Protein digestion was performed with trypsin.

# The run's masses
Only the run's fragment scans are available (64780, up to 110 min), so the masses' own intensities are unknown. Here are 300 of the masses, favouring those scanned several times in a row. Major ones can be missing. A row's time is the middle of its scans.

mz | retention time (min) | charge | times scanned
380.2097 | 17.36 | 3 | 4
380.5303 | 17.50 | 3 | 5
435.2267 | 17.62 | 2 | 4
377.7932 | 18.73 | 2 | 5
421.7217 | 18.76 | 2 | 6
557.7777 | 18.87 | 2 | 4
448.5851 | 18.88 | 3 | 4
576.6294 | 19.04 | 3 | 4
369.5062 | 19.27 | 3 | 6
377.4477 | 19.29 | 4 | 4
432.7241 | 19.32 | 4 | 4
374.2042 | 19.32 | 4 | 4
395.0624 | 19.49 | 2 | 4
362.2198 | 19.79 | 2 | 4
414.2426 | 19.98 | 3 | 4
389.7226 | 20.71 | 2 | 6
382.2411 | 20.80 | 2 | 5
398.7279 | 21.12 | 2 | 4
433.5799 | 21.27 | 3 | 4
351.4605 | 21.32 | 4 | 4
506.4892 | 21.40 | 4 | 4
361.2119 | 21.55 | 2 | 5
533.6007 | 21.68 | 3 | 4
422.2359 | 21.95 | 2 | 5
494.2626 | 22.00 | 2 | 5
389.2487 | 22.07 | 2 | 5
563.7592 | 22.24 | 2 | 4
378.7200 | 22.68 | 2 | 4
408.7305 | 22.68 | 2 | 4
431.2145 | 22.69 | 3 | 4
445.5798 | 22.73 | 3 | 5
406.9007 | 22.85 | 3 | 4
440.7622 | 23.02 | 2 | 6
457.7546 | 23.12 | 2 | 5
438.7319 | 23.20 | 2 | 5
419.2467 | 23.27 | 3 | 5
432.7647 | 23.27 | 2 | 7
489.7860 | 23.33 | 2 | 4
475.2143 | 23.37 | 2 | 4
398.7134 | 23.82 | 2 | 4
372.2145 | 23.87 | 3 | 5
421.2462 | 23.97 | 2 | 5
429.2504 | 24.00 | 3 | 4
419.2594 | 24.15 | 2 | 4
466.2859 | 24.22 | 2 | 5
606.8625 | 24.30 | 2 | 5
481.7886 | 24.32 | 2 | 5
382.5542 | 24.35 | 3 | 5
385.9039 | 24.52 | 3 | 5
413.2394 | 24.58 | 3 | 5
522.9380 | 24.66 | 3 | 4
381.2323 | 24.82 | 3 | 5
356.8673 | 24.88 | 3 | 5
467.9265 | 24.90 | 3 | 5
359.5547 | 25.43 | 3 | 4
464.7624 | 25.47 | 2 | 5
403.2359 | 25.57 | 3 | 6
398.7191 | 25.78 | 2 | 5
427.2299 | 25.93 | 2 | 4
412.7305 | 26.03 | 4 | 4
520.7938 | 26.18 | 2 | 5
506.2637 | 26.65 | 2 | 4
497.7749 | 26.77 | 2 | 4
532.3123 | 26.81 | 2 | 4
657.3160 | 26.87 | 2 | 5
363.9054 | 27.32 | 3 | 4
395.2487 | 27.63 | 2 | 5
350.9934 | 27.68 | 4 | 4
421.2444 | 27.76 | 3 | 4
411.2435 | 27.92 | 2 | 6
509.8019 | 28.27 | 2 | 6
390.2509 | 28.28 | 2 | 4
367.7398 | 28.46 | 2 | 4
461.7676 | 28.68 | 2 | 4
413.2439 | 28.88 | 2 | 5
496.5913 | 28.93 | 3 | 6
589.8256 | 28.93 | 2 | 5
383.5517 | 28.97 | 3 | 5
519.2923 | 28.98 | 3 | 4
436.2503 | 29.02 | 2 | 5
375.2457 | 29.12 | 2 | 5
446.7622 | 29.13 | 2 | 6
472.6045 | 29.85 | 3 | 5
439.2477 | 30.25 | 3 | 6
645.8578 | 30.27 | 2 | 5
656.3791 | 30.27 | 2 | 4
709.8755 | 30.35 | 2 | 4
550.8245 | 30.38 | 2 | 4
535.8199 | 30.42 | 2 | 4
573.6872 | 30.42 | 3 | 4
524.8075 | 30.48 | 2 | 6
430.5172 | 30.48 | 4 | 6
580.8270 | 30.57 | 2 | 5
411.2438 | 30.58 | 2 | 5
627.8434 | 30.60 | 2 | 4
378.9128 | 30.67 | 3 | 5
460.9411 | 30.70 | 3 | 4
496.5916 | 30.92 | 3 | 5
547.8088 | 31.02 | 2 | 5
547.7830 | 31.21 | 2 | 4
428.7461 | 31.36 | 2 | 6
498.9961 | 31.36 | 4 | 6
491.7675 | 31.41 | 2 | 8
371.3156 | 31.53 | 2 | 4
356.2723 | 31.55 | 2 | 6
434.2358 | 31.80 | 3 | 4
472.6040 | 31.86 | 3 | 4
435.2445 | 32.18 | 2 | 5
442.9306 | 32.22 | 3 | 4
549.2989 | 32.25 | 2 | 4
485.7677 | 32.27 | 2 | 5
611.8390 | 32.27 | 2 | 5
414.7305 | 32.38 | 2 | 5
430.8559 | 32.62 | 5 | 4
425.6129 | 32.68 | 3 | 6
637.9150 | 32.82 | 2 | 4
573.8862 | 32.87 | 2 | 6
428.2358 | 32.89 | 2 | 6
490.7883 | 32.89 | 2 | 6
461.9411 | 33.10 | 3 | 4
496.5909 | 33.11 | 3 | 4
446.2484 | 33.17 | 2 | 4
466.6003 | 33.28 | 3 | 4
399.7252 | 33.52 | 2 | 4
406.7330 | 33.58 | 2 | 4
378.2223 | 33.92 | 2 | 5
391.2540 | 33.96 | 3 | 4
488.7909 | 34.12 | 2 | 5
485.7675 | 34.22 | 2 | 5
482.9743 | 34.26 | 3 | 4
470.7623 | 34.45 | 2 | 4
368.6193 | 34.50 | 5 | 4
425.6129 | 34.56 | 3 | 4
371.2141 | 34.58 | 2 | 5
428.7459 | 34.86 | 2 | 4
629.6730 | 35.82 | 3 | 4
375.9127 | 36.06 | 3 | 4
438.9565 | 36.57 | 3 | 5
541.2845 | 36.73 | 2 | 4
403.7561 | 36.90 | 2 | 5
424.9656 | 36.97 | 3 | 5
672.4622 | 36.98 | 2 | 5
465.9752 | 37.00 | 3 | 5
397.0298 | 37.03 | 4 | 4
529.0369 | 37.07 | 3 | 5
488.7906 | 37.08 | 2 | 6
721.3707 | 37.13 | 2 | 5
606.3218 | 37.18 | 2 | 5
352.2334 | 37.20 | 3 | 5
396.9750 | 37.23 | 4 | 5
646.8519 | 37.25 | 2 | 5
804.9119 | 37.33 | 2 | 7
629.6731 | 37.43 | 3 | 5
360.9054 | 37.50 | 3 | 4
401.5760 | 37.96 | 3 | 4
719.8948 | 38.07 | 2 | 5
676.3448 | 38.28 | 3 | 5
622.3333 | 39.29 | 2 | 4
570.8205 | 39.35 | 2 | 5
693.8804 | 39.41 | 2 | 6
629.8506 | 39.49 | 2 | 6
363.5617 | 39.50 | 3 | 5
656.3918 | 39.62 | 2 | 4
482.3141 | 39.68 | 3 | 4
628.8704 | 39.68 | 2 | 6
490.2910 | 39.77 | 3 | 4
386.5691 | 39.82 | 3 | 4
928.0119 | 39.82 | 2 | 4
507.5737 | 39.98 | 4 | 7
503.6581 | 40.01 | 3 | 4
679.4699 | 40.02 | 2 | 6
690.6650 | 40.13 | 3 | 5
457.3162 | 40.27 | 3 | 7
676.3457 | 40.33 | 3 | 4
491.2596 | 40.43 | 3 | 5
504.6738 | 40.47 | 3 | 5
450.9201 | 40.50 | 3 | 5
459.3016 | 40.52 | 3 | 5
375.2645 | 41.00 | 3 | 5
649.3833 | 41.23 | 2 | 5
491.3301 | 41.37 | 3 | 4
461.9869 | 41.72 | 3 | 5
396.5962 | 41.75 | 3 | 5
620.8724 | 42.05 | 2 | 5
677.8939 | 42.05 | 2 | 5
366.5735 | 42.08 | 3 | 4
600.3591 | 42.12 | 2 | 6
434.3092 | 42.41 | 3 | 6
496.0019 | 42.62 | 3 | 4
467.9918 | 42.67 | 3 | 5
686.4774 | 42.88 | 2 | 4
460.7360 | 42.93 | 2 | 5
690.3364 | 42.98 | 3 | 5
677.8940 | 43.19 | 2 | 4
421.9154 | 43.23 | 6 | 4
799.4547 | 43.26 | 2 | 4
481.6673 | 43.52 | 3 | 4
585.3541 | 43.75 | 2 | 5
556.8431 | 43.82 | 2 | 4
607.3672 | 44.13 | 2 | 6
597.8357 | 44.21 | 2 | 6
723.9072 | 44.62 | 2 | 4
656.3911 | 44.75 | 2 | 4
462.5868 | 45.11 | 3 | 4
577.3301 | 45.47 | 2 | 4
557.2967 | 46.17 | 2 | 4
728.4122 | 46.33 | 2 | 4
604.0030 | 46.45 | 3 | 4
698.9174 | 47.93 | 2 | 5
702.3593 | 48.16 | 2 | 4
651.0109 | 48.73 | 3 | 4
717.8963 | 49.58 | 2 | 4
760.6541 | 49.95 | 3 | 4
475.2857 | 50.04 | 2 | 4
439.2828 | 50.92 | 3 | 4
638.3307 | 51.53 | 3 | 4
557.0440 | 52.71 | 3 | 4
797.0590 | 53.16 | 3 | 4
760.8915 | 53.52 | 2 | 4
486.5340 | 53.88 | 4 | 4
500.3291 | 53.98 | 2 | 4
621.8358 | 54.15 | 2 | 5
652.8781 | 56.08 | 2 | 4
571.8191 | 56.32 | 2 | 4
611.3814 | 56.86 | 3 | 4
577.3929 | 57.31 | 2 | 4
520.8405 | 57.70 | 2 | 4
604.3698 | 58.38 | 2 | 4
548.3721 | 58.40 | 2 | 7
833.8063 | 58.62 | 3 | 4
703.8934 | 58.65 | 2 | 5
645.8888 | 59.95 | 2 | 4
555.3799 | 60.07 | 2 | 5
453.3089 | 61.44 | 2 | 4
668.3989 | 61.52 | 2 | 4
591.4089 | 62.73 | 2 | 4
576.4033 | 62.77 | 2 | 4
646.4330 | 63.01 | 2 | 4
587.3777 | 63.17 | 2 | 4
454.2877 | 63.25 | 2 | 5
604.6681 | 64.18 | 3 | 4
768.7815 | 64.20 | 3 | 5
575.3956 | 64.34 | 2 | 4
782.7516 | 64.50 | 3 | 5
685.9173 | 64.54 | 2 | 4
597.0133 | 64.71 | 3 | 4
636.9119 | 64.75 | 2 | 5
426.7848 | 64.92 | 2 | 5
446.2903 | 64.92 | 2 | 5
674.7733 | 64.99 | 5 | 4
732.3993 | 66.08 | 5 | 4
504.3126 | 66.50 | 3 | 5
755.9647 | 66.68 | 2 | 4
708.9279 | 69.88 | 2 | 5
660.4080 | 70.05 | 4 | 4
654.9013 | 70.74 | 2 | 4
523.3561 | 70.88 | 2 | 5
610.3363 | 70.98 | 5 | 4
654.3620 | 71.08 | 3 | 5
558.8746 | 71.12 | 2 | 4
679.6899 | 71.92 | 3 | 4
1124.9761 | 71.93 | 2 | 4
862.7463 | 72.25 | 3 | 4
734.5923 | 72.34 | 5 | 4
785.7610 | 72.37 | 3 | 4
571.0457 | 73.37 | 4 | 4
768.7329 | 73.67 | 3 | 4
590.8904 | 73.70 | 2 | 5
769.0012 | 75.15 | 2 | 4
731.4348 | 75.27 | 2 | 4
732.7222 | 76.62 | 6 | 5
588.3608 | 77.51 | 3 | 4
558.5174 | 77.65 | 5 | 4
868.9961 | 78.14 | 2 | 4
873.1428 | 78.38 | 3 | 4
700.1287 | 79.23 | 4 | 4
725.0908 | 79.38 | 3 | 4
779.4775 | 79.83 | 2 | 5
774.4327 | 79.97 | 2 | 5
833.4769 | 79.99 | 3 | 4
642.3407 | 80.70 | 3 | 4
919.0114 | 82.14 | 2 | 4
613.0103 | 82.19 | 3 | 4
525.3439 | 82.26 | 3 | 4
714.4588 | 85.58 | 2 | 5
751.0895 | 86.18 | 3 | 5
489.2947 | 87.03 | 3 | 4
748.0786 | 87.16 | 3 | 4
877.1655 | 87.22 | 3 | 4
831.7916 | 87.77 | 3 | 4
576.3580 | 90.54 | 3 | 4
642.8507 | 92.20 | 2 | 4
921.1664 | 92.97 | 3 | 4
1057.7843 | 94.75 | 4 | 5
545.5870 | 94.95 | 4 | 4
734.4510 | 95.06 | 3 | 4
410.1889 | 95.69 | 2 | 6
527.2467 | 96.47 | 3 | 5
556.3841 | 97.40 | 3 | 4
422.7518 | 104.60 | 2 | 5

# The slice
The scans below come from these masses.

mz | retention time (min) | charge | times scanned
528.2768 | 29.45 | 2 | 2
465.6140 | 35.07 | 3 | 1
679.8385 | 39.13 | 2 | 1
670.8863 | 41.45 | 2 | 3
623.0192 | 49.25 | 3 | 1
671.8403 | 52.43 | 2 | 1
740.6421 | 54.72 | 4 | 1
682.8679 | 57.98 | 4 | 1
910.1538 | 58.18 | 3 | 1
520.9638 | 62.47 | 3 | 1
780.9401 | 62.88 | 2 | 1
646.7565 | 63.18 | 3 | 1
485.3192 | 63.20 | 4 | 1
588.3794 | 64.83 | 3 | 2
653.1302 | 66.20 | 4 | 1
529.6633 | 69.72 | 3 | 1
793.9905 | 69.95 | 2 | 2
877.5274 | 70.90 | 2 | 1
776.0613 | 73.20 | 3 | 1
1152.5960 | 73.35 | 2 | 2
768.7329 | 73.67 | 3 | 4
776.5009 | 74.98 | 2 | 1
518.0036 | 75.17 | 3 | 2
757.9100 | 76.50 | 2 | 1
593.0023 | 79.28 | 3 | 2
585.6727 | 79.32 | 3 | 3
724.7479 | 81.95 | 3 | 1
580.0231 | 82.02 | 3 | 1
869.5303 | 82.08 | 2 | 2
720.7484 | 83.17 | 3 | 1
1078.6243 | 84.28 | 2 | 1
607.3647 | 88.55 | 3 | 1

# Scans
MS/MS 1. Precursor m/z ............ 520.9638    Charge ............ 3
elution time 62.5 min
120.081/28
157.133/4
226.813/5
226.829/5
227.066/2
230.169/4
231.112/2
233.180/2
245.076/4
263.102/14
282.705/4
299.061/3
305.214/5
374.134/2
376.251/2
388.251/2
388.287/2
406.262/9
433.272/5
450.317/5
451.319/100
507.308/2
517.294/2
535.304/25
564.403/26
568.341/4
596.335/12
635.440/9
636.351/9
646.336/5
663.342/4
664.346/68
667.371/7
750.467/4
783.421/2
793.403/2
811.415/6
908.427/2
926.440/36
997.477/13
Peaks accounted for: 451.319 [y1 +K(+304.21)], 564.403 [y2 +I], 282.705 [y2++], 635.440 [y3 +A], 750.467 [y4 +D], 406.262 [b1 +(+304.21)-T], 535.304 [b2 +E], 664.346 [b3 +E], 811.415 [b4 +F], 926.440 [b5 +D], 997.477 [b6 +A], 517.294 [b2-H2O], 646.336 [b3-H2O], 793.403 [b4-H2O], 908.427 [b5-H2O], 507.308 [a2], 636.351 [a3], 783.421 [a4], 263.102 [int. FD], 120.081 [F immonium], 305.214 [whole tag]
Plausible peptides:
- (+304.21)-TEEFDAIK(+304.21) (firm, 99%)

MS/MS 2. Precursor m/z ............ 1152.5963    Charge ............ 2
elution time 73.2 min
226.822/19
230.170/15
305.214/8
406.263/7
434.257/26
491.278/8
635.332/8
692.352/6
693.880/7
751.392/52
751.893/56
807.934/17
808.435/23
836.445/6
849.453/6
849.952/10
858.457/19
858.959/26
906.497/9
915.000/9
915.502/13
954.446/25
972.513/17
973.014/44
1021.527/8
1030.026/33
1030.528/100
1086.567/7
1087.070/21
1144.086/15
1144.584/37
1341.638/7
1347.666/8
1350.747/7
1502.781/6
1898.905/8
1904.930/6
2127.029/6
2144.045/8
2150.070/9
Peaks accounted for: 1350.747 [y9], 434.257 [b1 +(+304.21)-E], 491.278 [b2 +G], 635.332 [b4 +GS], 692.352 [b5 +G], 954.446 [b7 +FD], 693.880 [b8++ +K(+304.21)], 751.392 [b9++ +D], 807.934 [b10++ +I], 858.457 [b11++ +T], 915.000 [b12++ +L], 972.513 [b13++ +D], 1030.026 [b14++ +D], 1086.567 [b15++ +L], 849.453 [b11-H2O++], 849.952 [b11-NH3++], 406.263 [a1], 1144.086 [prec-NH3++], 305.214 [whole tag], 751.893 [b9++ M+1], 808.435 [b10++ M+1], 858.959 [b11++ M+1], 915.502 [b12++ M+1], 1144.584 [prec-NH3++ M+1]
Plausible peptides:
- (+304.21)-EGGSGFDK(+304.21)DITLDDLN (firm, 99%)

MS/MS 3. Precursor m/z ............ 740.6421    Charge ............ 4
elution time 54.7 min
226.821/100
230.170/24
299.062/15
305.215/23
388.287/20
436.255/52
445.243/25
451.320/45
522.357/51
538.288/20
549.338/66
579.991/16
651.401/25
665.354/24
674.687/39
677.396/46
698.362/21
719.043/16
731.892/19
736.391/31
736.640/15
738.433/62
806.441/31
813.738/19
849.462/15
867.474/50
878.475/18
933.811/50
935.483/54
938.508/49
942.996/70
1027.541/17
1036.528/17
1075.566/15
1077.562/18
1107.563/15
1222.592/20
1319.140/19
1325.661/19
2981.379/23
Peaks accounted for: 451.320 [y1 +K(+304.21)], 522.357 [y2 +A], 651.401 [y3 +E], 738.433 [y4 +S], 867.474 [y5 +E], 938.508 [y6 +A], 1075.566 [y7 +H], 538.288 [y7++], 579.991 [y10+++ +TK(+304.21)E], 1077.562 [y14++], 436.255 [b1 +(+304.21)-M], 549.338 [b2 +I], 677.396 [b3 +Q], 806.441 [b4 +E], 1036.528 [b6 +TE], 1107.563 [b7 +A], 1222.592 [b8 +D], 878.475 [b10++ +TK(+304.21)], 942.996 [b11++ +E], 674.687 [b12+++ +H], 698.362 [b13+++ +A], 849.462 [y5-H2O], 736.391 [prec-NH3++++], 305.215 [whole tag], 736.640 [prec-NH3++++ M+1]
Plausible peptides:
- (+304.21)-MIQETEADTK(+304.21)EHAESEAK(+304.21) (firm, 98%)

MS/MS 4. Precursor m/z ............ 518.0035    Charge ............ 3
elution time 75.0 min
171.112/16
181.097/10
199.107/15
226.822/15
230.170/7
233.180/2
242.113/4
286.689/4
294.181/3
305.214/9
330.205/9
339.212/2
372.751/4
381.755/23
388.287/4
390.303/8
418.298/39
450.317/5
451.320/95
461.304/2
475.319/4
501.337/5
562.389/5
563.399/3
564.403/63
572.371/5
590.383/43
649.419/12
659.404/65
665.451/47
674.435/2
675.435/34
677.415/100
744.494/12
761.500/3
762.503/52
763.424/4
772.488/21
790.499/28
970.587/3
Peaks accounted for: 451.320 [y1 +K(+304.21)], 564.403 [y2 +I], 665.451 [y3 +T], 762.503 [y4 +P], 381.755 [y4++], 418.298 [b1 +(+304.21)-I], 590.383 [b3 +TA], 677.415 [b4 +S], 790.499 [b5 +L], 744.494 [y4-H2O], 372.751 [y4-H2O++], 501.337 [b2-H2O], 572.371 [b3-H2O], 659.404 [b4-H2O], 772.488 [b5-H2O], 970.587 [b7-H2O], 390.303 [a1], 562.389 [a3], 649.419 [a4], 171.112 [int. PT-CO], 181.097 [int. PT-H2O], 199.107 [int. PT], 305.214 [whole tag]
Plausible peptides:
- (+304.21)-ITASLPTIK(+304.21) (firm, 99%)

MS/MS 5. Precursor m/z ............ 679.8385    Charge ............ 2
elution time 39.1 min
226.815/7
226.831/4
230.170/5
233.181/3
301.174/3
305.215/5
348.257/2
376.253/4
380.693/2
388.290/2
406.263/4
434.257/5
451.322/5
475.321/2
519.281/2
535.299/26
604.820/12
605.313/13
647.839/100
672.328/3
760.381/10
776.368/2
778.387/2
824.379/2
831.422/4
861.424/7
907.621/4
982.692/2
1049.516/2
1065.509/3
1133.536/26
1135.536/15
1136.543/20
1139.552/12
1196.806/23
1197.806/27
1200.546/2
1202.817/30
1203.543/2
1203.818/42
Peaks accounted for: 535.299 [y5], 778.387 [y7 +QD], 434.257 [b1 +(+304.21)-E], 824.379 [b4 +M(+15.99)QD], 760.381 [y7-H2O], 380.693 [y7-H2O++], 861.424 [y8-CH4SO], 831.422 [b5-CH4SO], 1049.516 [b7-CH4SO], 406.263 [a1], 647.839 [prec-CH4SO++], 305.215 [whole tag]
Plausible peptides:
- (+304.21)-EM(+15.99)QDAFAAR (good, 90%)

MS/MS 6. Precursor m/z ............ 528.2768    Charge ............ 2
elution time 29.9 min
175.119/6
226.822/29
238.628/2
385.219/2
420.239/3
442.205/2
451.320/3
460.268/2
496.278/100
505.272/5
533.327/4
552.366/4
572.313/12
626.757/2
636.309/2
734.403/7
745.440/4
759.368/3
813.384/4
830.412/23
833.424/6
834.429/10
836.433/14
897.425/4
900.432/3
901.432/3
Peaks accounted for: 175.119 [y1 +R], 636.309 [y6], 420.239 [b1 +(+304.21)-D], 533.327 [b2 +L], 734.403 [b5 +SGG], 572.313 [y6-CH4SO], 496.278 [prec-CH4SO++]
Plausible peptides:
- (+304.21)-DLSGGM(+15.99)R (good, 90%)

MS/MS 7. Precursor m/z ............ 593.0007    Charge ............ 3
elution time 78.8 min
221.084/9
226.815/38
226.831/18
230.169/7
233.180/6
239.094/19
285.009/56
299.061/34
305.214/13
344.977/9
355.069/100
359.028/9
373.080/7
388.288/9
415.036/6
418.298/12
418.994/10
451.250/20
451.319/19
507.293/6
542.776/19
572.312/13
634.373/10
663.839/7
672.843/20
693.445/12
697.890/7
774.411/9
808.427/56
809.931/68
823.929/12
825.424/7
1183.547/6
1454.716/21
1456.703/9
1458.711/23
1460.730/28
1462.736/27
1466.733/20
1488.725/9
Peaks accounted for: 451.319 [y1 +K(+304.21)], 693.445 [y3 +LE], 451.250 [y5++ +AD(+21.98)], 572.312 [y7++ +IE], 418.298 [b1 +(+304.21)-I], 634.373 [b3 +SE], 305.214 [whole tag]
Plausible peptides:
- (+304.21)-ISEIEADLEK(+304.21), carrying a sodium ion in place of a proton (+21.982 Da) at an undetermined site (tentative, 40%)

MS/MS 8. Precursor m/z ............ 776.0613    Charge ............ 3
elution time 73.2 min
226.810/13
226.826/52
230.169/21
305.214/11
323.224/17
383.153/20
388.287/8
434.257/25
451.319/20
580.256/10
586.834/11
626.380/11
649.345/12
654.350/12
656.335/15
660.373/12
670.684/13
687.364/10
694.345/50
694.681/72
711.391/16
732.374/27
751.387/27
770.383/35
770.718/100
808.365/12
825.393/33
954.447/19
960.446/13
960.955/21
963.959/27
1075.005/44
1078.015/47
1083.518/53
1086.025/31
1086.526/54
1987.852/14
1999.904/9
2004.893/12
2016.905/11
Peaks accounted for: 383.153 [y3 +D(+21.98)LN], 825.393 [y7], 434.257 [b1 +(+304.21)-E], 954.447 [b7], 751.387 [b9++ +K(+304.21)D], 808.365 [y7-NH3], 770.383 [prec-NH3+++], 305.214 [whole tag]
Plausible peptides:
- (+304.21)-EGGSGFDK(+304.21)DITLDDLN + a sodium ion in place of a proton (+21.982 Da) (site open) (tentative, 40%)

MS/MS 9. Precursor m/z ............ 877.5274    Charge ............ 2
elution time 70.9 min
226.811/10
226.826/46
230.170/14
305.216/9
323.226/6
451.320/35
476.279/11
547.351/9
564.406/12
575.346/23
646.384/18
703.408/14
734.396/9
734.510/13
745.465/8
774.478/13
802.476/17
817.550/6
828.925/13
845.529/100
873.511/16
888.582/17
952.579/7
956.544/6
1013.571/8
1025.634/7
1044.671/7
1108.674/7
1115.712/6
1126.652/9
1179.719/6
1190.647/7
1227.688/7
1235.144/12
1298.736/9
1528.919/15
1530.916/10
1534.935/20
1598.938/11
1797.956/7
Peaks accounted for: 451.320 [y1 +K(+304.21)], 564.406 [y2 +I], 734.510 [y4 +GL], 952.579 [y6 +AM(+15.99)], 1108.674 [y8 +GV], 1179.719 [y9 +A], 476.279 [b2 +(+304.21)-GN], 575.346 [b3 +V], 646.384 [b4 +A], 703.408 [b5 +G], 802.476 [b6 +V], 873.511 [b7 +A], 1190.647 [b10 +M(+15.99)GL], 817.550 [y5-CH4SO], 888.582 [y6-CH4SO], 1044.671 [y8-CH4SO], 1115.712 [y9-CH4SO], 956.544 [b8-CH4SO], 1013.571 [b9-CH4SO], 1126.652 [b10-CH4SO], 547.351 [a3], 774.478 [a6], 845.529 [prec-CH4SO++], 305.216 [whole tag]
Plausible peptides:
- (+304.21)-GNVAGVAM(+15.99)GLIK(+304.21) (firm, 99%)

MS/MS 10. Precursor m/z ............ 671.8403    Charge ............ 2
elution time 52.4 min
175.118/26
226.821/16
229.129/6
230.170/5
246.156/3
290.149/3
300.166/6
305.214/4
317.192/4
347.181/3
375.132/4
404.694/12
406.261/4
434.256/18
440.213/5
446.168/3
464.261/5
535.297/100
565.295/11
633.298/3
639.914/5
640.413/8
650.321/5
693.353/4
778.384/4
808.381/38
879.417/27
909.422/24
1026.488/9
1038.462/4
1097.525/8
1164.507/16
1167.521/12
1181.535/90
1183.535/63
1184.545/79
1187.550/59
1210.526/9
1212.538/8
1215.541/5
Relative to scan 5, the neutral mass is about 16.00 Da lighter. Recurring here: scan 5's b1, y5 and y7. Shifted by that mass: scan 5's b4 to 808.381.
Peaks accounted for: 175.118 [y1 +R], 246.156 [y2 +A], 317.192 [y3 +A], 464.261 [y4 +F], 535.297 [y5 +A], 650.321 [y6 +D], 778.384 [y7 +Q], 909.422 [y8 +M], 434.256 [b1 +(+304.21)-E], 565.295 [b2 +M], 693.353 [b3 +Q], 808.381 [b4 +D], 879.417 [b5 +A], 1026.488 [b6 +F], 1097.525 [b7 +A], 229.129 [y2-NH3], 300.166 [y3-NH3], 633.298 [y6-NH3], 406.261 [a1], 290.149 [int. AFA], 375.132 [int. MQD], 446.168 [int. MQDA], 305.214 [whole tag]
Plausible peptides:
- (+304.21)-EMQDAFAAR (firm, 99%)

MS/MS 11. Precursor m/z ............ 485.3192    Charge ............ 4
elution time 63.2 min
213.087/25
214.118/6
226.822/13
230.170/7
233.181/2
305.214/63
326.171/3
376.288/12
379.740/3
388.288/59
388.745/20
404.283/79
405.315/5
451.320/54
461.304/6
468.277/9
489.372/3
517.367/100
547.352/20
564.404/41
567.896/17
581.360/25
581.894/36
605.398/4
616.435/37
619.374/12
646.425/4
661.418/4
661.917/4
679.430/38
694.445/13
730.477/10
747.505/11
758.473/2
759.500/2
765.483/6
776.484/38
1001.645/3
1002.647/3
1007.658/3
Peaks accounted for: 451.320 [y1 +K(+304.21)], 564.404 [y2 +L], 679.430 [y3 +D], 776.484 [y4 +P], 388.745 [y4++], 661.917 [y6++ +NK(+304.21)], 404.283 [b1 +(+304.21)-V], 517.367 [b2 +I], 616.435 [b3 +V], 730.477 [b4 +N], 581.894 [b5++ +K(+304.21)], 661.418 [y3-H2O], 758.473 [y4-H2O], 379.740 [y4-H2O++], 376.288 [a1], 489.372 [a2], 213.087 [int. PD], 214.118 [int. VN], 326.171 [int. PDL], 547.352 [int. NK(+304.21)], 646.425 [int. VNK(+304.21)], 759.500 [int. IVNK(+304.21)], 305.214 [whole tag]
Plausible peptides:
- (+304.21)-VIVNK(+304.21)PDLK(+304.21) (firm, 99%)

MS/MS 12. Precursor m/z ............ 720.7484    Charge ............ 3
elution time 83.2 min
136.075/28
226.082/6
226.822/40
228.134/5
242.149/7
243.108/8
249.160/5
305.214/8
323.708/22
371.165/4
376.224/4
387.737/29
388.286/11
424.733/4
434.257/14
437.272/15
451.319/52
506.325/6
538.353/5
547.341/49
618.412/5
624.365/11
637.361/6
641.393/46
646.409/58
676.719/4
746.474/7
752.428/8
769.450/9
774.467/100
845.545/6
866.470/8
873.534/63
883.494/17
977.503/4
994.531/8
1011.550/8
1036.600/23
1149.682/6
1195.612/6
Peaks accounted for: 451.319 [y1 +K(+304.21)], 641.393 [y2 +W(+3.99)], 769.450 [y3 +Q], 883.494 [y4 +N], 1011.550 [y5 +Q], 434.257 [b1 +(+304.21)-E], 547.341 [b2 +L], 646.409 [b3 +V], 774.467 [b4 +Q], 873.534 [b5 +V], 1036.600 [b6 +Y], 1149.682 [b7 +L], 624.365 [y2-NH3], 752.428 [y3-NH3], 866.470 [y4-NH3], 994.531 [y5-NH3], 618.412 [a3], 746.474 [a4], 845.545 [a5], 228.134 [int. VQ], 242.149 [int. LQ], 243.108 [int. QN], 371.165 [int. QNQ], 376.224 [int. VYL], 136.075 [Y immonium], 305.214 [whole tag]
Plausible peptides:
- (+304.21)-ELVQVYLQNQW(+3.99)K(+304.21) (good, 90%)

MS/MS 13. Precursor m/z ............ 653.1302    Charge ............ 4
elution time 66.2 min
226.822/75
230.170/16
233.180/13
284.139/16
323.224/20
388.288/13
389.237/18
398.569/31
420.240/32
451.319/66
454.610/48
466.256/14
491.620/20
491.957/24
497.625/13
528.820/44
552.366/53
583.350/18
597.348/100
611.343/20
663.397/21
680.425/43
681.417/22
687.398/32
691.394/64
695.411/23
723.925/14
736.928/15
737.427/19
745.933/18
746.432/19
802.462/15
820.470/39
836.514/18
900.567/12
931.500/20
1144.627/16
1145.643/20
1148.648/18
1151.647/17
Peaks accounted for: 451.319 [y1 +K(+304.21)], 552.366 [y2 +T], 680.425 [y3 +Q], 836.514 [y5 +GV], 420.240 [b1 +(+304.21)-N(+0.98)], 528.820 [b4++ +FGK(+304.21)], 597.348 [b5++ +H], 398.569 [b5+++], 695.411 [b7++ +PV], 745.933 [b8++ +T], 497.625 [b8+++], 663.397 [y3-NH3], 736.928 [b8-H2O++], 737.427 [b8-NH3++], 284.139 [int. PW], 746.432 [b8++ M+1]
Plausible peptides:
- (+304.21)-N(+0.98)FGK(+304.21)HPVTPWGVQTK(+304.21) (firm, 99%)

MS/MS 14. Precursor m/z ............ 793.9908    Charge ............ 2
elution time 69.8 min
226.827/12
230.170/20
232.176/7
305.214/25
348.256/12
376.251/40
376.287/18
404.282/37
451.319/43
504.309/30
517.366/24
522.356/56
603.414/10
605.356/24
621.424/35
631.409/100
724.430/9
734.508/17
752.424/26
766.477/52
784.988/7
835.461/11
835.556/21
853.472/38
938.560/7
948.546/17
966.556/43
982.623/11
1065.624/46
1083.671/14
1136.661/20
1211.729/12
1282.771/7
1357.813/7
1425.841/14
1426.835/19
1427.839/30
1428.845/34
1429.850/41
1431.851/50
Peaks accounted for: 451.319 [y1 +K(+304.21)], 522.356 [y2 +A], 621.424 [y3 +V], 734.508 [y4 +L], 835.556 [y5 +T], 982.623 [y6 +F], 1083.671 [y7 +T], 1211.729 [y8 +Q], 376.251 [b1 +(+304.21)-A], 504.309 [b2 +Q], 605.356 [b3 +T], 752.424 [b4 +F], 853.472 [b5 +T], 966.556 [b6 +L], 1065.624 [b7 +V], 1136.661 [b8 +A], 603.414 [y3-H2O], 835.461 [b5-H2O], 948.546 [b6-H2O], 348.256 [a1], 724.430 [a4], 938.560 [a6], 784.988 [prec-H2O++], 305.214 [whole tag]
Plausible peptides:
- (+304.21)-AQTFTLVAK(+304.21) (firm, 99%)

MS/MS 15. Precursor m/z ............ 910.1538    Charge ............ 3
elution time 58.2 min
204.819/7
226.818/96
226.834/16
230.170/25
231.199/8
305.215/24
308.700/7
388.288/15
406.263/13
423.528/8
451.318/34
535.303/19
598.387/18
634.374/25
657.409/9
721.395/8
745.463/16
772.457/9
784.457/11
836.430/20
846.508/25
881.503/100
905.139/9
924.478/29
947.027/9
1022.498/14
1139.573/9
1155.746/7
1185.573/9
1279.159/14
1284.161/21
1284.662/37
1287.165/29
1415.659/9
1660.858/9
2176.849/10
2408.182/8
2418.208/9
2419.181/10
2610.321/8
Peaks accounted for: 451.318 [y1 +K(+304.21)], 598.387 [y2 +F], 784.457 [y4 +GE], 881.503 [y5 +P], 657.409 [y6++ +K(+304.21)], 772.457 [y8++ +TE], 947.027 [y11++ +EGY], 406.263 [b1 +(+304.21)-T], 535.303 [b2 +E], 634.374 [b3 +V], 721.395 [b4 +S], 836.430 [b5 +D], 1022.498 [b7 +EG], 1185.573 [b8 +Y], 1415.659 [b10 +TE], 924.478 [b11++ +K(+304.21)], 1139.573 [b15++], 305.215 [whole tag]
Plausible peptides:
- (+304.21)-TEVSDEGYTEK(+304.21)PGEFK(+304.21) (firm, 99%)

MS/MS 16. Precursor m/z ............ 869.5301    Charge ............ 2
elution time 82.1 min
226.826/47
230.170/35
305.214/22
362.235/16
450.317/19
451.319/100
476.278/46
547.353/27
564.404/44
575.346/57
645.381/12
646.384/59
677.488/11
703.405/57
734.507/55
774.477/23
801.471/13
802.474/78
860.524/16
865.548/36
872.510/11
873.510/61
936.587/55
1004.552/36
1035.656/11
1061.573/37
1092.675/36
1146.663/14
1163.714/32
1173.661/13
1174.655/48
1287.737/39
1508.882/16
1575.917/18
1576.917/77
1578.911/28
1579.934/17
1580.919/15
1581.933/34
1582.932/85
Compared with scan 9, this peptide measures about 15.99 Da lighter. Shared peaks include that scan's b3, b4, b5, b6, b7, y1, y2 and y4. Shifted by that mass: scan 9's b10 to 1174.655, y6 to 936.587, y8 to 1092.675, y9 to 1163.714.
Peaks accounted for: 451.319 [y1 +K(+304.21)], 564.404 [y2 +I], 677.488 [y3 +L], 734.507 [y4 +G], 865.548 [y5 +M], 936.587 [y6 +A], 1035.656 [y7 +V], 1092.675 [y8 +G], 1163.714 [y9 +A], 362.235 [b1 +(+304.21)-G], 476.278 [b2 +N], 575.346 [b3 +V], 646.384 [b4 +A], 703.405 [b5 +G], 802.474 [b6 +V], 873.510 [b7 +A], 1004.552 [b8 +M], 1061.573 [b9 +G], 1174.655 [b10 +L], 1287.737 [b11 +I], 547.353 [a3], 774.477 [a6], 1146.663 [a10], 860.524 [prec-H2O++], 305.214 [whole tag]
Plausible peptides:
- (+304.21)-GNVAGVAMGLIK(+304.21) (firm, 99%)

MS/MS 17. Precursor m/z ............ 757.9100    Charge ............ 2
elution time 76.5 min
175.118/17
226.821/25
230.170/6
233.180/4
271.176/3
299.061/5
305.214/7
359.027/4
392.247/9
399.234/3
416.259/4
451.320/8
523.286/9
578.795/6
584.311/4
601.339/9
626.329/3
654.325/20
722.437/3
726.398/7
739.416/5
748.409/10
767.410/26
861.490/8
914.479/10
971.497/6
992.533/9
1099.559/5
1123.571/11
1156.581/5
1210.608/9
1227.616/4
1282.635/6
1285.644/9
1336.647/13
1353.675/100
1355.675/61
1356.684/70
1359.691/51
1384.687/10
Peaks accounted for: 175.118 [y1 +R], 416.259 [y4 +GAI], 601.339 [y6 +GQ], 748.409 [y7 +F], 861.490 [y8 +I], 992.533 [y9 +M], 1123.571 [y10 +M], 392.247 [b1 +(+304.21)-S], 523.286 [b2 +M], 654.325 [b3 +M], 767.410 [b4 +I], 914.479 [b5 +F], 971.497 [b6 +G], 1099.559 [b7 +Q], 1156.581 [b8 +G], 1227.616 [b9 +A], 271.176 [y2-NH3], 399.234 [y4-NH3], 584.311 [y6-NH3], 626.329 [a3], 739.416 [a4], 305.214 [whole tag]
Plausible peptides:
- (+304.21)-SMMIFGQGAIR (firm, 99%)

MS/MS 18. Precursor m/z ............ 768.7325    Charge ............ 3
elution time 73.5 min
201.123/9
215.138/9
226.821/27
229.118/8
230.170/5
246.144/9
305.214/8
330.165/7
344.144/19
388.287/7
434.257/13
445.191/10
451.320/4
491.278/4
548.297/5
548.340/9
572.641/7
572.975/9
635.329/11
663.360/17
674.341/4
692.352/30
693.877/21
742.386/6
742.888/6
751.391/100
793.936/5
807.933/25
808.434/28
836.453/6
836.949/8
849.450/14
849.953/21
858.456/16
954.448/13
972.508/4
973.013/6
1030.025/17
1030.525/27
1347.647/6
The same neutral mass as scan 2, at another charge and at about the same time. Recurring here: scan 2's b5, b7, b8++, b9++, b10++, b11++, b13++ and b14++.
Peaks accounted for: 246.144 [y2 +LN], 434.257 [b1 +(+304.21)-E], 491.278 [b2 +G], 548.297 [b3 +G], 635.329 [b4 +S], 692.352 [b5 +G], 954.448 [b7 +FD], 693.877 [b8++ +K(+304.21)], 751.391 [b9++ +D], 807.933 [b10++ +I], 858.456 [b11++ +T], 972.508 [b13++ +LD], 1030.025 [b14++ +D], 229.118 [y2-NH3], 344.144 [y3-NH3], 674.341 [b5-H2O], 742.386 [b9-H2O++], 849.450 [b11-H2O++], 215.138 [int. IT], 330.165 [int. DIT], 445.191 [int. TLDD], 663.360 [int. DK(+304.21)D], 305.214 [whole tag], 742.888 [b9-H2O++ M+1], 808.434 [b10++ M+1], 849.953 [b11-H2O++ M+1], 973.013 [b13++ M+1], 1030.525 [b14++ M+1]
Plausible peptides:
- (+304.21)-EGGSGFDK(+304.21)DITLDDLN (firm, 99%)

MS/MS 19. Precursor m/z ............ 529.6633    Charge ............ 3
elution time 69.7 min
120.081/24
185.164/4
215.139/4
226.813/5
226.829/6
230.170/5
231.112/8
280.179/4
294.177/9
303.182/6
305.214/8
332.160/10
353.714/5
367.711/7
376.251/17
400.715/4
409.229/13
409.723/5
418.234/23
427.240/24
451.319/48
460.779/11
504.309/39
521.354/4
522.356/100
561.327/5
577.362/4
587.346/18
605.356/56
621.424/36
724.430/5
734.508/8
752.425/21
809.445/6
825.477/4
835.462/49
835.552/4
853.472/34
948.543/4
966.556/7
Same neutral mass as scan 14, at another charge and at about the same time. The peaks in common include scan 14's b4, b5, b6, y1, y2, y3, y4 and y5.
Peaks accounted for: 451.319 [y1 +K(+304.21)], 522.356 [y2 +A], 621.424 [y3 +V], 734.508 [y4 +L], 835.552 [y5 +T], 376.251 [b1 +(+304.21)-A], 504.309 [b2 +Q], 605.356 [b3 +T], 752.425 [b4 +F], 853.472 [b5 +T], 966.556 [b6 +L], 587.346 [b3-H2O], 835.462 [b5-H2O], 948.543 [b6-H2O], 577.362 [a3], 724.430 [a4], 825.477 [a5], 215.139 [int. TL], 120.081 [F immonium], 305.214 [whole tag]
Plausible peptides:
- (+304.21)-AQTFTLVAK(+304.21) (firm, 99%)

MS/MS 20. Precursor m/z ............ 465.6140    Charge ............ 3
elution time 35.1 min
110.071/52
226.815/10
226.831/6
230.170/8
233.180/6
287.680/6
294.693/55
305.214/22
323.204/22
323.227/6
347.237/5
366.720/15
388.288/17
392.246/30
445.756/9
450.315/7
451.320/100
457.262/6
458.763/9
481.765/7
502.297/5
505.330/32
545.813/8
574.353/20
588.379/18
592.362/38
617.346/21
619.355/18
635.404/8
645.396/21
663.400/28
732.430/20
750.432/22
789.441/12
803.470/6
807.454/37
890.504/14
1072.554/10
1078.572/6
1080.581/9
Peaks accounted for: 451.320 [y1 +K(+304.21)], 588.379 [y2 +H], 294.693 [y2++], 645.396 [y3 +G], 323.204 [y3++], 732.430 [y4 +S], 366.720 [y4++], 803.470 [y5 +A], 890.504 [y6 +S], 445.756 [y6++], 502.297 [y7++ +I], 392.246 [b1 +(+304.21)-S], 505.330 [b2 +I], 592.362 [b3 +S], 663.400 [b4 +A], 750.432 [b5 +S], 807.454 [b6 +G], 574.353 [b3-H2O], 789.441 [b6-H2O], 635.404 [a4], 110.071 [H immonium], 305.214 [whole tag]
Plausible peptides:
- (+304.21)-SISASGHK(+304.21) (firm, 99%)

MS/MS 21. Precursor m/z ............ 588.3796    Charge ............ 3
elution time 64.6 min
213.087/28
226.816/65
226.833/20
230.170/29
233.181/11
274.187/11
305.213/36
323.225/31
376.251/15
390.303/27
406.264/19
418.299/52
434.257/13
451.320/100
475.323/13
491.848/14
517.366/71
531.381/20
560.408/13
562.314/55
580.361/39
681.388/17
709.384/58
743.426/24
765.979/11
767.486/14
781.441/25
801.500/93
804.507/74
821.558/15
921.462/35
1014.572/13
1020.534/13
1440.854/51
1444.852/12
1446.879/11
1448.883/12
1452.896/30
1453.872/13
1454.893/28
Peaks accounted for: 451.320 [y1 +K(+304.21)], 491.848 [y3++ +K(+304.21)V], 406.264 [b1 +(+304.21)-T], 781.441 [b4 +FID], 305.213 [whole tag]
Plausible peptides:
- (+304.21)-TFIDK(+304.21)VK(+304.21) (speculative, 25%)

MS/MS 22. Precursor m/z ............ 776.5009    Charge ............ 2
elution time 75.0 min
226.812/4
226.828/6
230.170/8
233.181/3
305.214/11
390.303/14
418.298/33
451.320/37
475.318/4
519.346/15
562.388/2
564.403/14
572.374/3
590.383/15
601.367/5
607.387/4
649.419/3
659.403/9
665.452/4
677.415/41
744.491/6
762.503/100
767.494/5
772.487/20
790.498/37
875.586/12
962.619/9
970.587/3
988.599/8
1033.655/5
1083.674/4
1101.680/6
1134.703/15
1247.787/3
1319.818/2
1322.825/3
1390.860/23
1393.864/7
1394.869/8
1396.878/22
Same neutral mass as scan 4, at another charge and at about the same time. The peaks in common include scan 4's b1, b3, b4, b5, y1, y2, y3 and y4.
Peaks accounted for: 451.320 [y1 +K(+304.21)], 564.403 [y2 +I], 665.452 [y3 +T], 762.503 [y4 +P], 875.586 [y5 +L], 962.619 [y6 +S], 1033.655 [y7 +A], 1134.703 [y8 +T], 418.298 [b1 +(+304.21)-I], 519.346 [b2 +T], 590.383 [b3 +A], 677.415 [b4 +S], 790.498 [b5 +L], 988.599 [b7 +PT], 1101.680 [b8 +I], 744.491 [y4-H2O], 572.374 [b3-H2O], 659.403 [b4-H2O], 772.487 [b5-H2O], 970.587 [b7-H2O], 1083.674 [b8-H2O], 390.303 [a1], 562.388 [a3], 649.419 [a4], 767.494 [prec-H2O++], 305.214 [whole tag]
Plausible peptides:
- (+304.21)-ITASLPTIK(+304.21) (firm, 99%)

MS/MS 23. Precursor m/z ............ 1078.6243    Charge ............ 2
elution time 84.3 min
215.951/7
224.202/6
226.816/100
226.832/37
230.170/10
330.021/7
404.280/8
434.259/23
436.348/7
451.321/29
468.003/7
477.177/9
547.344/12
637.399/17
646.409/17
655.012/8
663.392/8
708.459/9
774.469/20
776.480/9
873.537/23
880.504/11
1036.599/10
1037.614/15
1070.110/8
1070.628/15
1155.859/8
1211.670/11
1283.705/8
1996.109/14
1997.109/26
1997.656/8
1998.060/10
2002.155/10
Against scan 12, this peptide measures about 3.99 Da lighter. Recurring here: scan 12's b1, b2, b3, b4, b5, b6 and y1. Moved by the same mass: that scan's y2 to 637.399.
Peaks accounted for: 451.321 [y1 +K(+304.21)], 637.399 [y2 +W], 1283.705 [y7], 434.259 [b1 +(+304.21)-E], 547.344 [b2 +L], 646.409 [b3 +V], 774.469 [b4 +Q], 873.537 [b5 +V], 1036.599 [b6 +Y], 1070.110 [prec-NH3++]
Plausible peptides:
- (+304.21)-ELVQVYLQNQWK(+304.21) (firm, 99%)

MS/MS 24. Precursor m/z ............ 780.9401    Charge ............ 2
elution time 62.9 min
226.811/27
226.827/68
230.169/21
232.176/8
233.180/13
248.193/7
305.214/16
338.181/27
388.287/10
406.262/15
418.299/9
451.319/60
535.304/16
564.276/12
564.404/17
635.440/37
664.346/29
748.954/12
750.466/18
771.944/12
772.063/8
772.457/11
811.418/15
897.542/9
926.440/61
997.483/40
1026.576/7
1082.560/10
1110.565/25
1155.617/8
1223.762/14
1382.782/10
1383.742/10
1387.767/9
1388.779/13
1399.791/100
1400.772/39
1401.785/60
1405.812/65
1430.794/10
The same neutral mass as scan 1, at another charge and at about the same time. The peaks in common include that scan's b3, b4, b5, b6, y1, y2, y3 and y4.
Peaks accounted for: 451.319 [y1 +K(+304.21)], 564.404 [y2 +I], 635.440 [y3 +A], 750.466 [y4 +D], 897.542 [y5 +F], 1026.576 [y6 +E], 1155.617 [y7 +E], 406.262 [b1 +(+304.21)-T], 535.304 [b2 +E], 664.346 [b3 +E], 811.418 [b4 +F], 926.440 [b5 +D], 997.483 [b6 +A], 1110.565 [b7 +I], 1082.560 [a7], 771.944 [prec-H2O++], 305.214 [whole tag]
Plausible peptides:
- (+304.21)-TEEFDAIK(+304.21) (firm, 99%)

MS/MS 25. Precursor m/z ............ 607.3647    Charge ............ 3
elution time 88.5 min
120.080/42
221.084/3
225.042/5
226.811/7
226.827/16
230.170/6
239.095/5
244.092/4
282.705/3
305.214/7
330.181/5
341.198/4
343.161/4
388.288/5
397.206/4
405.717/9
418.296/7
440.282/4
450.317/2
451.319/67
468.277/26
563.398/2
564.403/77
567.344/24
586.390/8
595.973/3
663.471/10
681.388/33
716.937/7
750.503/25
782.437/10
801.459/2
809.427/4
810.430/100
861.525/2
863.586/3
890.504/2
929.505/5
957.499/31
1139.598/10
Peaks accounted for: 451.319 [y1 +K(+304.21)], 564.403 [y2 +L], 282.705 [y2++], 663.471 [y3 +V], 750.503 [y4 +S], 863.586 [y5 +I], 468.277 [b1 +(+304.21)-Y], 567.344 [b2 +V], 681.388 [b3 +N], 810.430 [b4 +E], 957.499 [b5 +F], 1139.598 [b7-H2O], 440.282 [a1], 782.437 [a4], 929.505 [a5], 244.092 [int. NE], 343.161 [int. VNE], 120.080 [F immonium], 305.214 [whole tag]
Plausible peptides:
- (+304.21)-YVNEFISVLK(+304.21) (fair, 65%)
- (+304.21)-YVNEFISVIK(+304.21) (speculative, 35%)
I/L variants: identical fragment masses.

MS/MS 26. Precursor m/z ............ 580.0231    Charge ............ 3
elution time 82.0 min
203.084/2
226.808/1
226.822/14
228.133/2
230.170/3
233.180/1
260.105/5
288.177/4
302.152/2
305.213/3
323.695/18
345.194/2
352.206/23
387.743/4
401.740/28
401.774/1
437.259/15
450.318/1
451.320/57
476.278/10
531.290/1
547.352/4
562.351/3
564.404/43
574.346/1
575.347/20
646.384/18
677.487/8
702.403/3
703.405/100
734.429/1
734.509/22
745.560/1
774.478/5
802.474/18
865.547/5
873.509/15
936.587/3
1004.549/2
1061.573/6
Same neutral mass as scan 16, at another charge and at about the same time. The peaks in common include that scan's b8, b9, y1, y2, y3, y4, y5 and y6.
Peaks accounted for: 451.320 [y1 +K(+304.21)], 564.404 [y2 +I], 677.487 [y3 +L], 734.509 [y4 +G], 865.547 [y5 +M], 936.587 [y6 +A], 476.278 [b2 +(+304.21)-GN], 575.347 [b3 +V], 646.384 [b4 +A], 703.405 [b5 +G], 802.474 [b6 +V], 873.509 [b7 +A], 1004.549 [b8 +M], 1061.573 [b9 +G], 547.352 [a3], 774.478 [a6], 574.346 [prec-NH3+++], 203.084 [int. AM], 228.133 [int. VAG], 260.105 [int. AMG], 302.152 [int. VAM], 305.213 [whole tag]
Plausible peptides:
- (+304.21)-GNVAGVAMGLIK(+304.21) (firm, 99%)

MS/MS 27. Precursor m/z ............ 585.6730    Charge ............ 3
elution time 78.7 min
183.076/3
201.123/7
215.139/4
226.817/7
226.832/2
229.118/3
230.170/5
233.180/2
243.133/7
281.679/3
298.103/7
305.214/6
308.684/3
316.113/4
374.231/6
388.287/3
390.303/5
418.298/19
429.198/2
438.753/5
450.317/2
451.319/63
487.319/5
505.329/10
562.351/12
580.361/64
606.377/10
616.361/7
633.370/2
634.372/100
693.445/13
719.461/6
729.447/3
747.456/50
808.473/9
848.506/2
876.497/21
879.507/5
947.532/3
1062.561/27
Peaks accounted for: 451.319 [y1 +K(+304.21)], 580.361 [y2 +E], 693.445 [y3 +L], 808.473 [y4 +D], 879.507 [y5 +A], 418.298 [b1 +(+304.21)-I], 505.329 [b2 +S], 634.372 [b3 +E], 747.456 [b4 +I], 876.497 [b5 +E], 947.532 [b6 +A], 1062.561 [b7 +D], 562.351 [y2-H2O], 281.679 [y2-H2O++], 487.319 [b2-H2O], 616.361 [b3-H2O], 729.447 [b4-H2O], 390.303 [a1], 606.377 [a3], 719.461 [a4], 848.506 [a5], 201.123 [int. DL-CO], 215.139 [int. EI-CO], 229.118 [int. DL], 243.133 [int. EI], 298.103 [int. EAD-H2O], 316.113 [int. EAD], 429.198 [int. IEAD], 305.214 [whole tag]
Plausible peptides:
- (+304.21)-ISEIEADLEK(+304.21) (firm, 99%)

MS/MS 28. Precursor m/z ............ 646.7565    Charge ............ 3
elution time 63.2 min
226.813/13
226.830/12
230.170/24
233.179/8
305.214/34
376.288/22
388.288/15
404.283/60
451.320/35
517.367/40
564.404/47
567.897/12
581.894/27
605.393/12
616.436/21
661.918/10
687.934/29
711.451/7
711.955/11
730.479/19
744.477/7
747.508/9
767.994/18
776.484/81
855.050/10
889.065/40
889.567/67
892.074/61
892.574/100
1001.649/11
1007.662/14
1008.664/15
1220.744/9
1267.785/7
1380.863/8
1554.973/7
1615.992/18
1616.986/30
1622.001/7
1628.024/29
The same neutral mass as scan 11, at another charge and at about the same time. Shared peaks include scan 11's b2, b3, b4, b5++, y1, y2, y4 and y6++.
Peaks accounted for: 451.320 [y1 +K(+304.21)], 564.404 [y2 +L], 776.484 [y4 +PD], 661.918 [y6++ +NK(+304.21)], 711.451 [y7++ +V], 767.994 [y8++ +I], 404.283 [b1 +(+304.21)-V], 517.367 [b2 +I], 616.436 [b3 +V], 730.479 [b4 +N], 581.894 [b5++ +K(+304.21)], 687.934 [b7++ +PD], 744.477 [b8++ +L], 376.288 [a1], 305.214 [whole tag], 711.955 [y7++ M+1]
Plausible peptides:
- (+304.21)-VIVNK(+304.21)PDLK(+304.21) (firm, 99%)

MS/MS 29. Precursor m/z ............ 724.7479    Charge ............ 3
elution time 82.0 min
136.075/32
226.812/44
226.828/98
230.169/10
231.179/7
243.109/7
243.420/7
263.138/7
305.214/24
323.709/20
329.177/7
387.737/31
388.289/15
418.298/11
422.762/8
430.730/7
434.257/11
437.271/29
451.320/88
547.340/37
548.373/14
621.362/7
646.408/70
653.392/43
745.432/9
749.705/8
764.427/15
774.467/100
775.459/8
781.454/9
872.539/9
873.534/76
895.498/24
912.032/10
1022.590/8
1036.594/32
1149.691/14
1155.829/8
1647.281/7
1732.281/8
Against scan 23, this peptide measures about 15.99 Da heavier. The peaks in common include scan 23's b1, b2, b3, b4, b5, b6 and y1. Shifted by that mass: scan 23's y2 to 653.392.
Peaks accounted for: 451.320 [y1 +K(+304.21)], 653.392 [y2 +W(+15.99)], 781.454 [y3 +Q], 895.498 [y4 +N], 434.257 [b1 +(+304.21)-E], 547.340 [b2 +L], 646.408 [b3 +V], 774.467 [b4 +Q], 873.534 [b5 +V], 1036.594 [b6 +Y], 1149.691 [b7 +L], 764.427 [y3-NH3], 243.109 [int. QN], 263.138 [int. VY], 136.075 [Y immonium], 305.214 [whole tag]
Plausible peptides:
- (+304.21)-ELVQVYLQNQW(+15.99)K(+304.21) (good, 90%)

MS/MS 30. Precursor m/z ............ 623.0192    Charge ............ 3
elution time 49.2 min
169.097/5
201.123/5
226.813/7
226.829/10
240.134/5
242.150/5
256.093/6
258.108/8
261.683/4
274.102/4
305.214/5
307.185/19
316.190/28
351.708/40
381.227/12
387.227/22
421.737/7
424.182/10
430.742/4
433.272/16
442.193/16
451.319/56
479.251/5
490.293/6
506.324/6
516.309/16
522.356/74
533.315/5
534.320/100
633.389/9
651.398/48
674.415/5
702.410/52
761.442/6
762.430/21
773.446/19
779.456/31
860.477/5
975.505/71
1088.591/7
Peaks accounted for: 451.319 [y1 +K(+304.21)], 522.356 [y2 +A], 261.683 [y2++], 651.398 [y3 +E], 779.456 [y4 +Q], 433.272 [b2 +(+304.21)-GA], 534.320 [b3 +T], 702.410 [b5 +PA], 773.446 [b6 +A], 860.477 [b7 +S], 975.505 [b8 +D], 1088.591 [b9 +I], 633.389 [y3-H2O], 761.442 [y4-H2O], 762.430 [y4-NH3], 381.227 [y4-H2O++], 516.309 [b3-H2O], 506.324 [a3], 674.415 [a5], 169.097 [int. PA], 240.134 [int. PAA], 242.150 [int. IQ], 256.093 [int. ASD-H2O], 258.108 [int. QE], 274.102 [int. ASD], 442.193 [int. PAASD], 305.214 [whole tag]
Plausible peptides:
- (+304.21)-GATPAASDIQEAK(+304.21) (firm, 99%)

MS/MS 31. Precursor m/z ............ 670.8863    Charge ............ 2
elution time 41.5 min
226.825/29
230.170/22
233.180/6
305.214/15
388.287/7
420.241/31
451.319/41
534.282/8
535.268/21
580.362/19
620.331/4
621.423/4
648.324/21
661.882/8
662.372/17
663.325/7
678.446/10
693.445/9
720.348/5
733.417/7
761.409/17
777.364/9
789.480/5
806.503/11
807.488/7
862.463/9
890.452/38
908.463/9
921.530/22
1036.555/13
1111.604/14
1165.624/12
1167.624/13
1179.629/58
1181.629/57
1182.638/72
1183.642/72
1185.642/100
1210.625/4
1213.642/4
Peaks accounted for: none
Plausible peptides: no reliable match

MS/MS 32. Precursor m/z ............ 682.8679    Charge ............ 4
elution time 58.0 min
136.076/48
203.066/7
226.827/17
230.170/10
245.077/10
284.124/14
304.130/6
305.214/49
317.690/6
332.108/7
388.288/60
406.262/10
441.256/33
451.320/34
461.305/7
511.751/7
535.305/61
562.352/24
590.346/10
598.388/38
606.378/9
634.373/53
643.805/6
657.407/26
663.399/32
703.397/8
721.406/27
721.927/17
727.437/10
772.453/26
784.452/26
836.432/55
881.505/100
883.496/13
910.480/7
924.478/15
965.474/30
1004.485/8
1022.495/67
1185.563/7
The same neutral mass as scan 15, at another charge and at about the same time. The peaks in common include that scan's b8, b11++, y1, y2, y4, y5, y6++ and y8++.
Peaks accounted for: 451.320 [y1 +K(+304.21)], 598.388 [y2 +F], 727.437 [y3 +E], 784.452 [y4 +G], 881.505 [y5 +P], 441.256 [y5++], 657.407 [y6++ +K(+304.21)], 721.927 [y7++ +E], 772.453 [y8++ +T], 406.262 [b1 +(+304.21)-T], 535.305 [b2 +E], 634.373 [b3 +V], 721.406 [b4 +S], 836.432 [b5 +D], 965.474 [b6 +E], 1022.495 [b7 +G], 1185.563 [b8 +Y], 924.478 [b11++ +TEK(+304.21)], 703.397 [b4-H2O], 1004.485 [b7-H2O], 606.378 [a3], 203.066 [int. SD], 245.077 [int. DE], 284.124 [int. PGE], 332.108 [int. SDE], 562.352 [int. EK(+304.21)], 663.399 [int. TEK(+304.21)], 136.076 [Y immonium], 305.214 [whole tag]
Plausible peptides:
- (+304.21)-TEVSDEGYTEK(+304.21)PGEFK(+304.21) (firm, 99%)

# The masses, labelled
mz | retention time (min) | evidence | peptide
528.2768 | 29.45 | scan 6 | (+304.21)-DLSGGM(+15.99)R
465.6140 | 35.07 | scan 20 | (+304.21)-SISASGHK(+304.21)
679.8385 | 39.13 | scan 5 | (+304.21)-EM(+15.99)QDAFAAR
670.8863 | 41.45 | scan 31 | unknown
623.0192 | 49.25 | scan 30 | (+304.21)-GATPAASDIQEAK(+304.21)
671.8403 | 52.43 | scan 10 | (+304.21)-EMQDAFAAR
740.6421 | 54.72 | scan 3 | (+304.21)-MIQETEADTK(+304.21)EHAESEAK(+304.21)
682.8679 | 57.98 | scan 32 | (+304.21)-TEVSDEGYTEK(+304.21)PGEFK(+304.21)
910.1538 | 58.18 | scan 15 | (+304.21)-TEVSDEGYTEK(+304.21)PGEFK(+304.21)
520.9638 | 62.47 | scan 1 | (+304.21)-TEEFDAIK(+304.21)
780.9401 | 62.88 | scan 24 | (+304.21)-TEEFDAIK(+304.21)
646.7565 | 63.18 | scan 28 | (+304.21)-VIVNK(+304.21)PDLK(+304.21)
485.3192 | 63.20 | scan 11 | (+304.21)-VIVNK(+304.21)PDLK(+304.21)
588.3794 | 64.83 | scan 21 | (+304.21)-TFIDK(+304.21)VK(+304.21) (only a guess)
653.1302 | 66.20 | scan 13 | (+304.21)-N(+0.98)FGK(+304.21)HPVTPWGVQTK(+304.21)
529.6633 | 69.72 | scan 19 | (+304.21)-AQTFTLVAK(+304.21)
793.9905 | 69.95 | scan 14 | (+304.21)-AQTFTLVAK(+304.21)
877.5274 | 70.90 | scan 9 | (+304.21)-GNVAGVAM(+15.99)GLIK(+304.21)
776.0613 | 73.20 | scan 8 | (+304.21)-EGGSGFDK(+304.21)DITLDDLN + a sodium ion in place of a proton (+21.982 Da) (site open) (only a guess)
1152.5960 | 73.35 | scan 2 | (+304.21)-EGGSGFDK(+304.21)DITLDDLN
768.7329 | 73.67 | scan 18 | (+304.21)-EGGSGFDK(+304.21)DITLDDLN
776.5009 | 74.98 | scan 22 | (+304.21)-ITASLPTIK(+304.21)
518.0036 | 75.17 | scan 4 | (+304.21)-ITASLPTIK(+304.21)
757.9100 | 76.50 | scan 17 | (+304.21)-SMMIFGQGAIR
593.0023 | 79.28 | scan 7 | (+304.21)-ISEIEADLEK(+304.21), carrying a sodium ion in place of a proton (+21.982 Da) at an undetermined site (only a guess)
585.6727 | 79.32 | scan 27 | (+304.21)-ISEIEADLEK(+304.21)
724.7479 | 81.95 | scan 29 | (+304.21)-ELVQVYLQNQW(+15.99)K(+304.21)
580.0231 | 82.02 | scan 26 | (+304.21)-GNVAGVAMGLIK(+304.21)
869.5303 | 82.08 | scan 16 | (+304.21)-GNVAGVAMGLIK(+304.21)
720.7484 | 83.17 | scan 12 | (+304.21)-ELVQVYLQNQW(+3.99)K(+304.21)
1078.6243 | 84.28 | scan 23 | (+304.21)-ELVQVYLQNQWK(+304.21)
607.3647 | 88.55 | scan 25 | (+304.21)-YVNEFISVLK(+304.21) (I or L uncertain)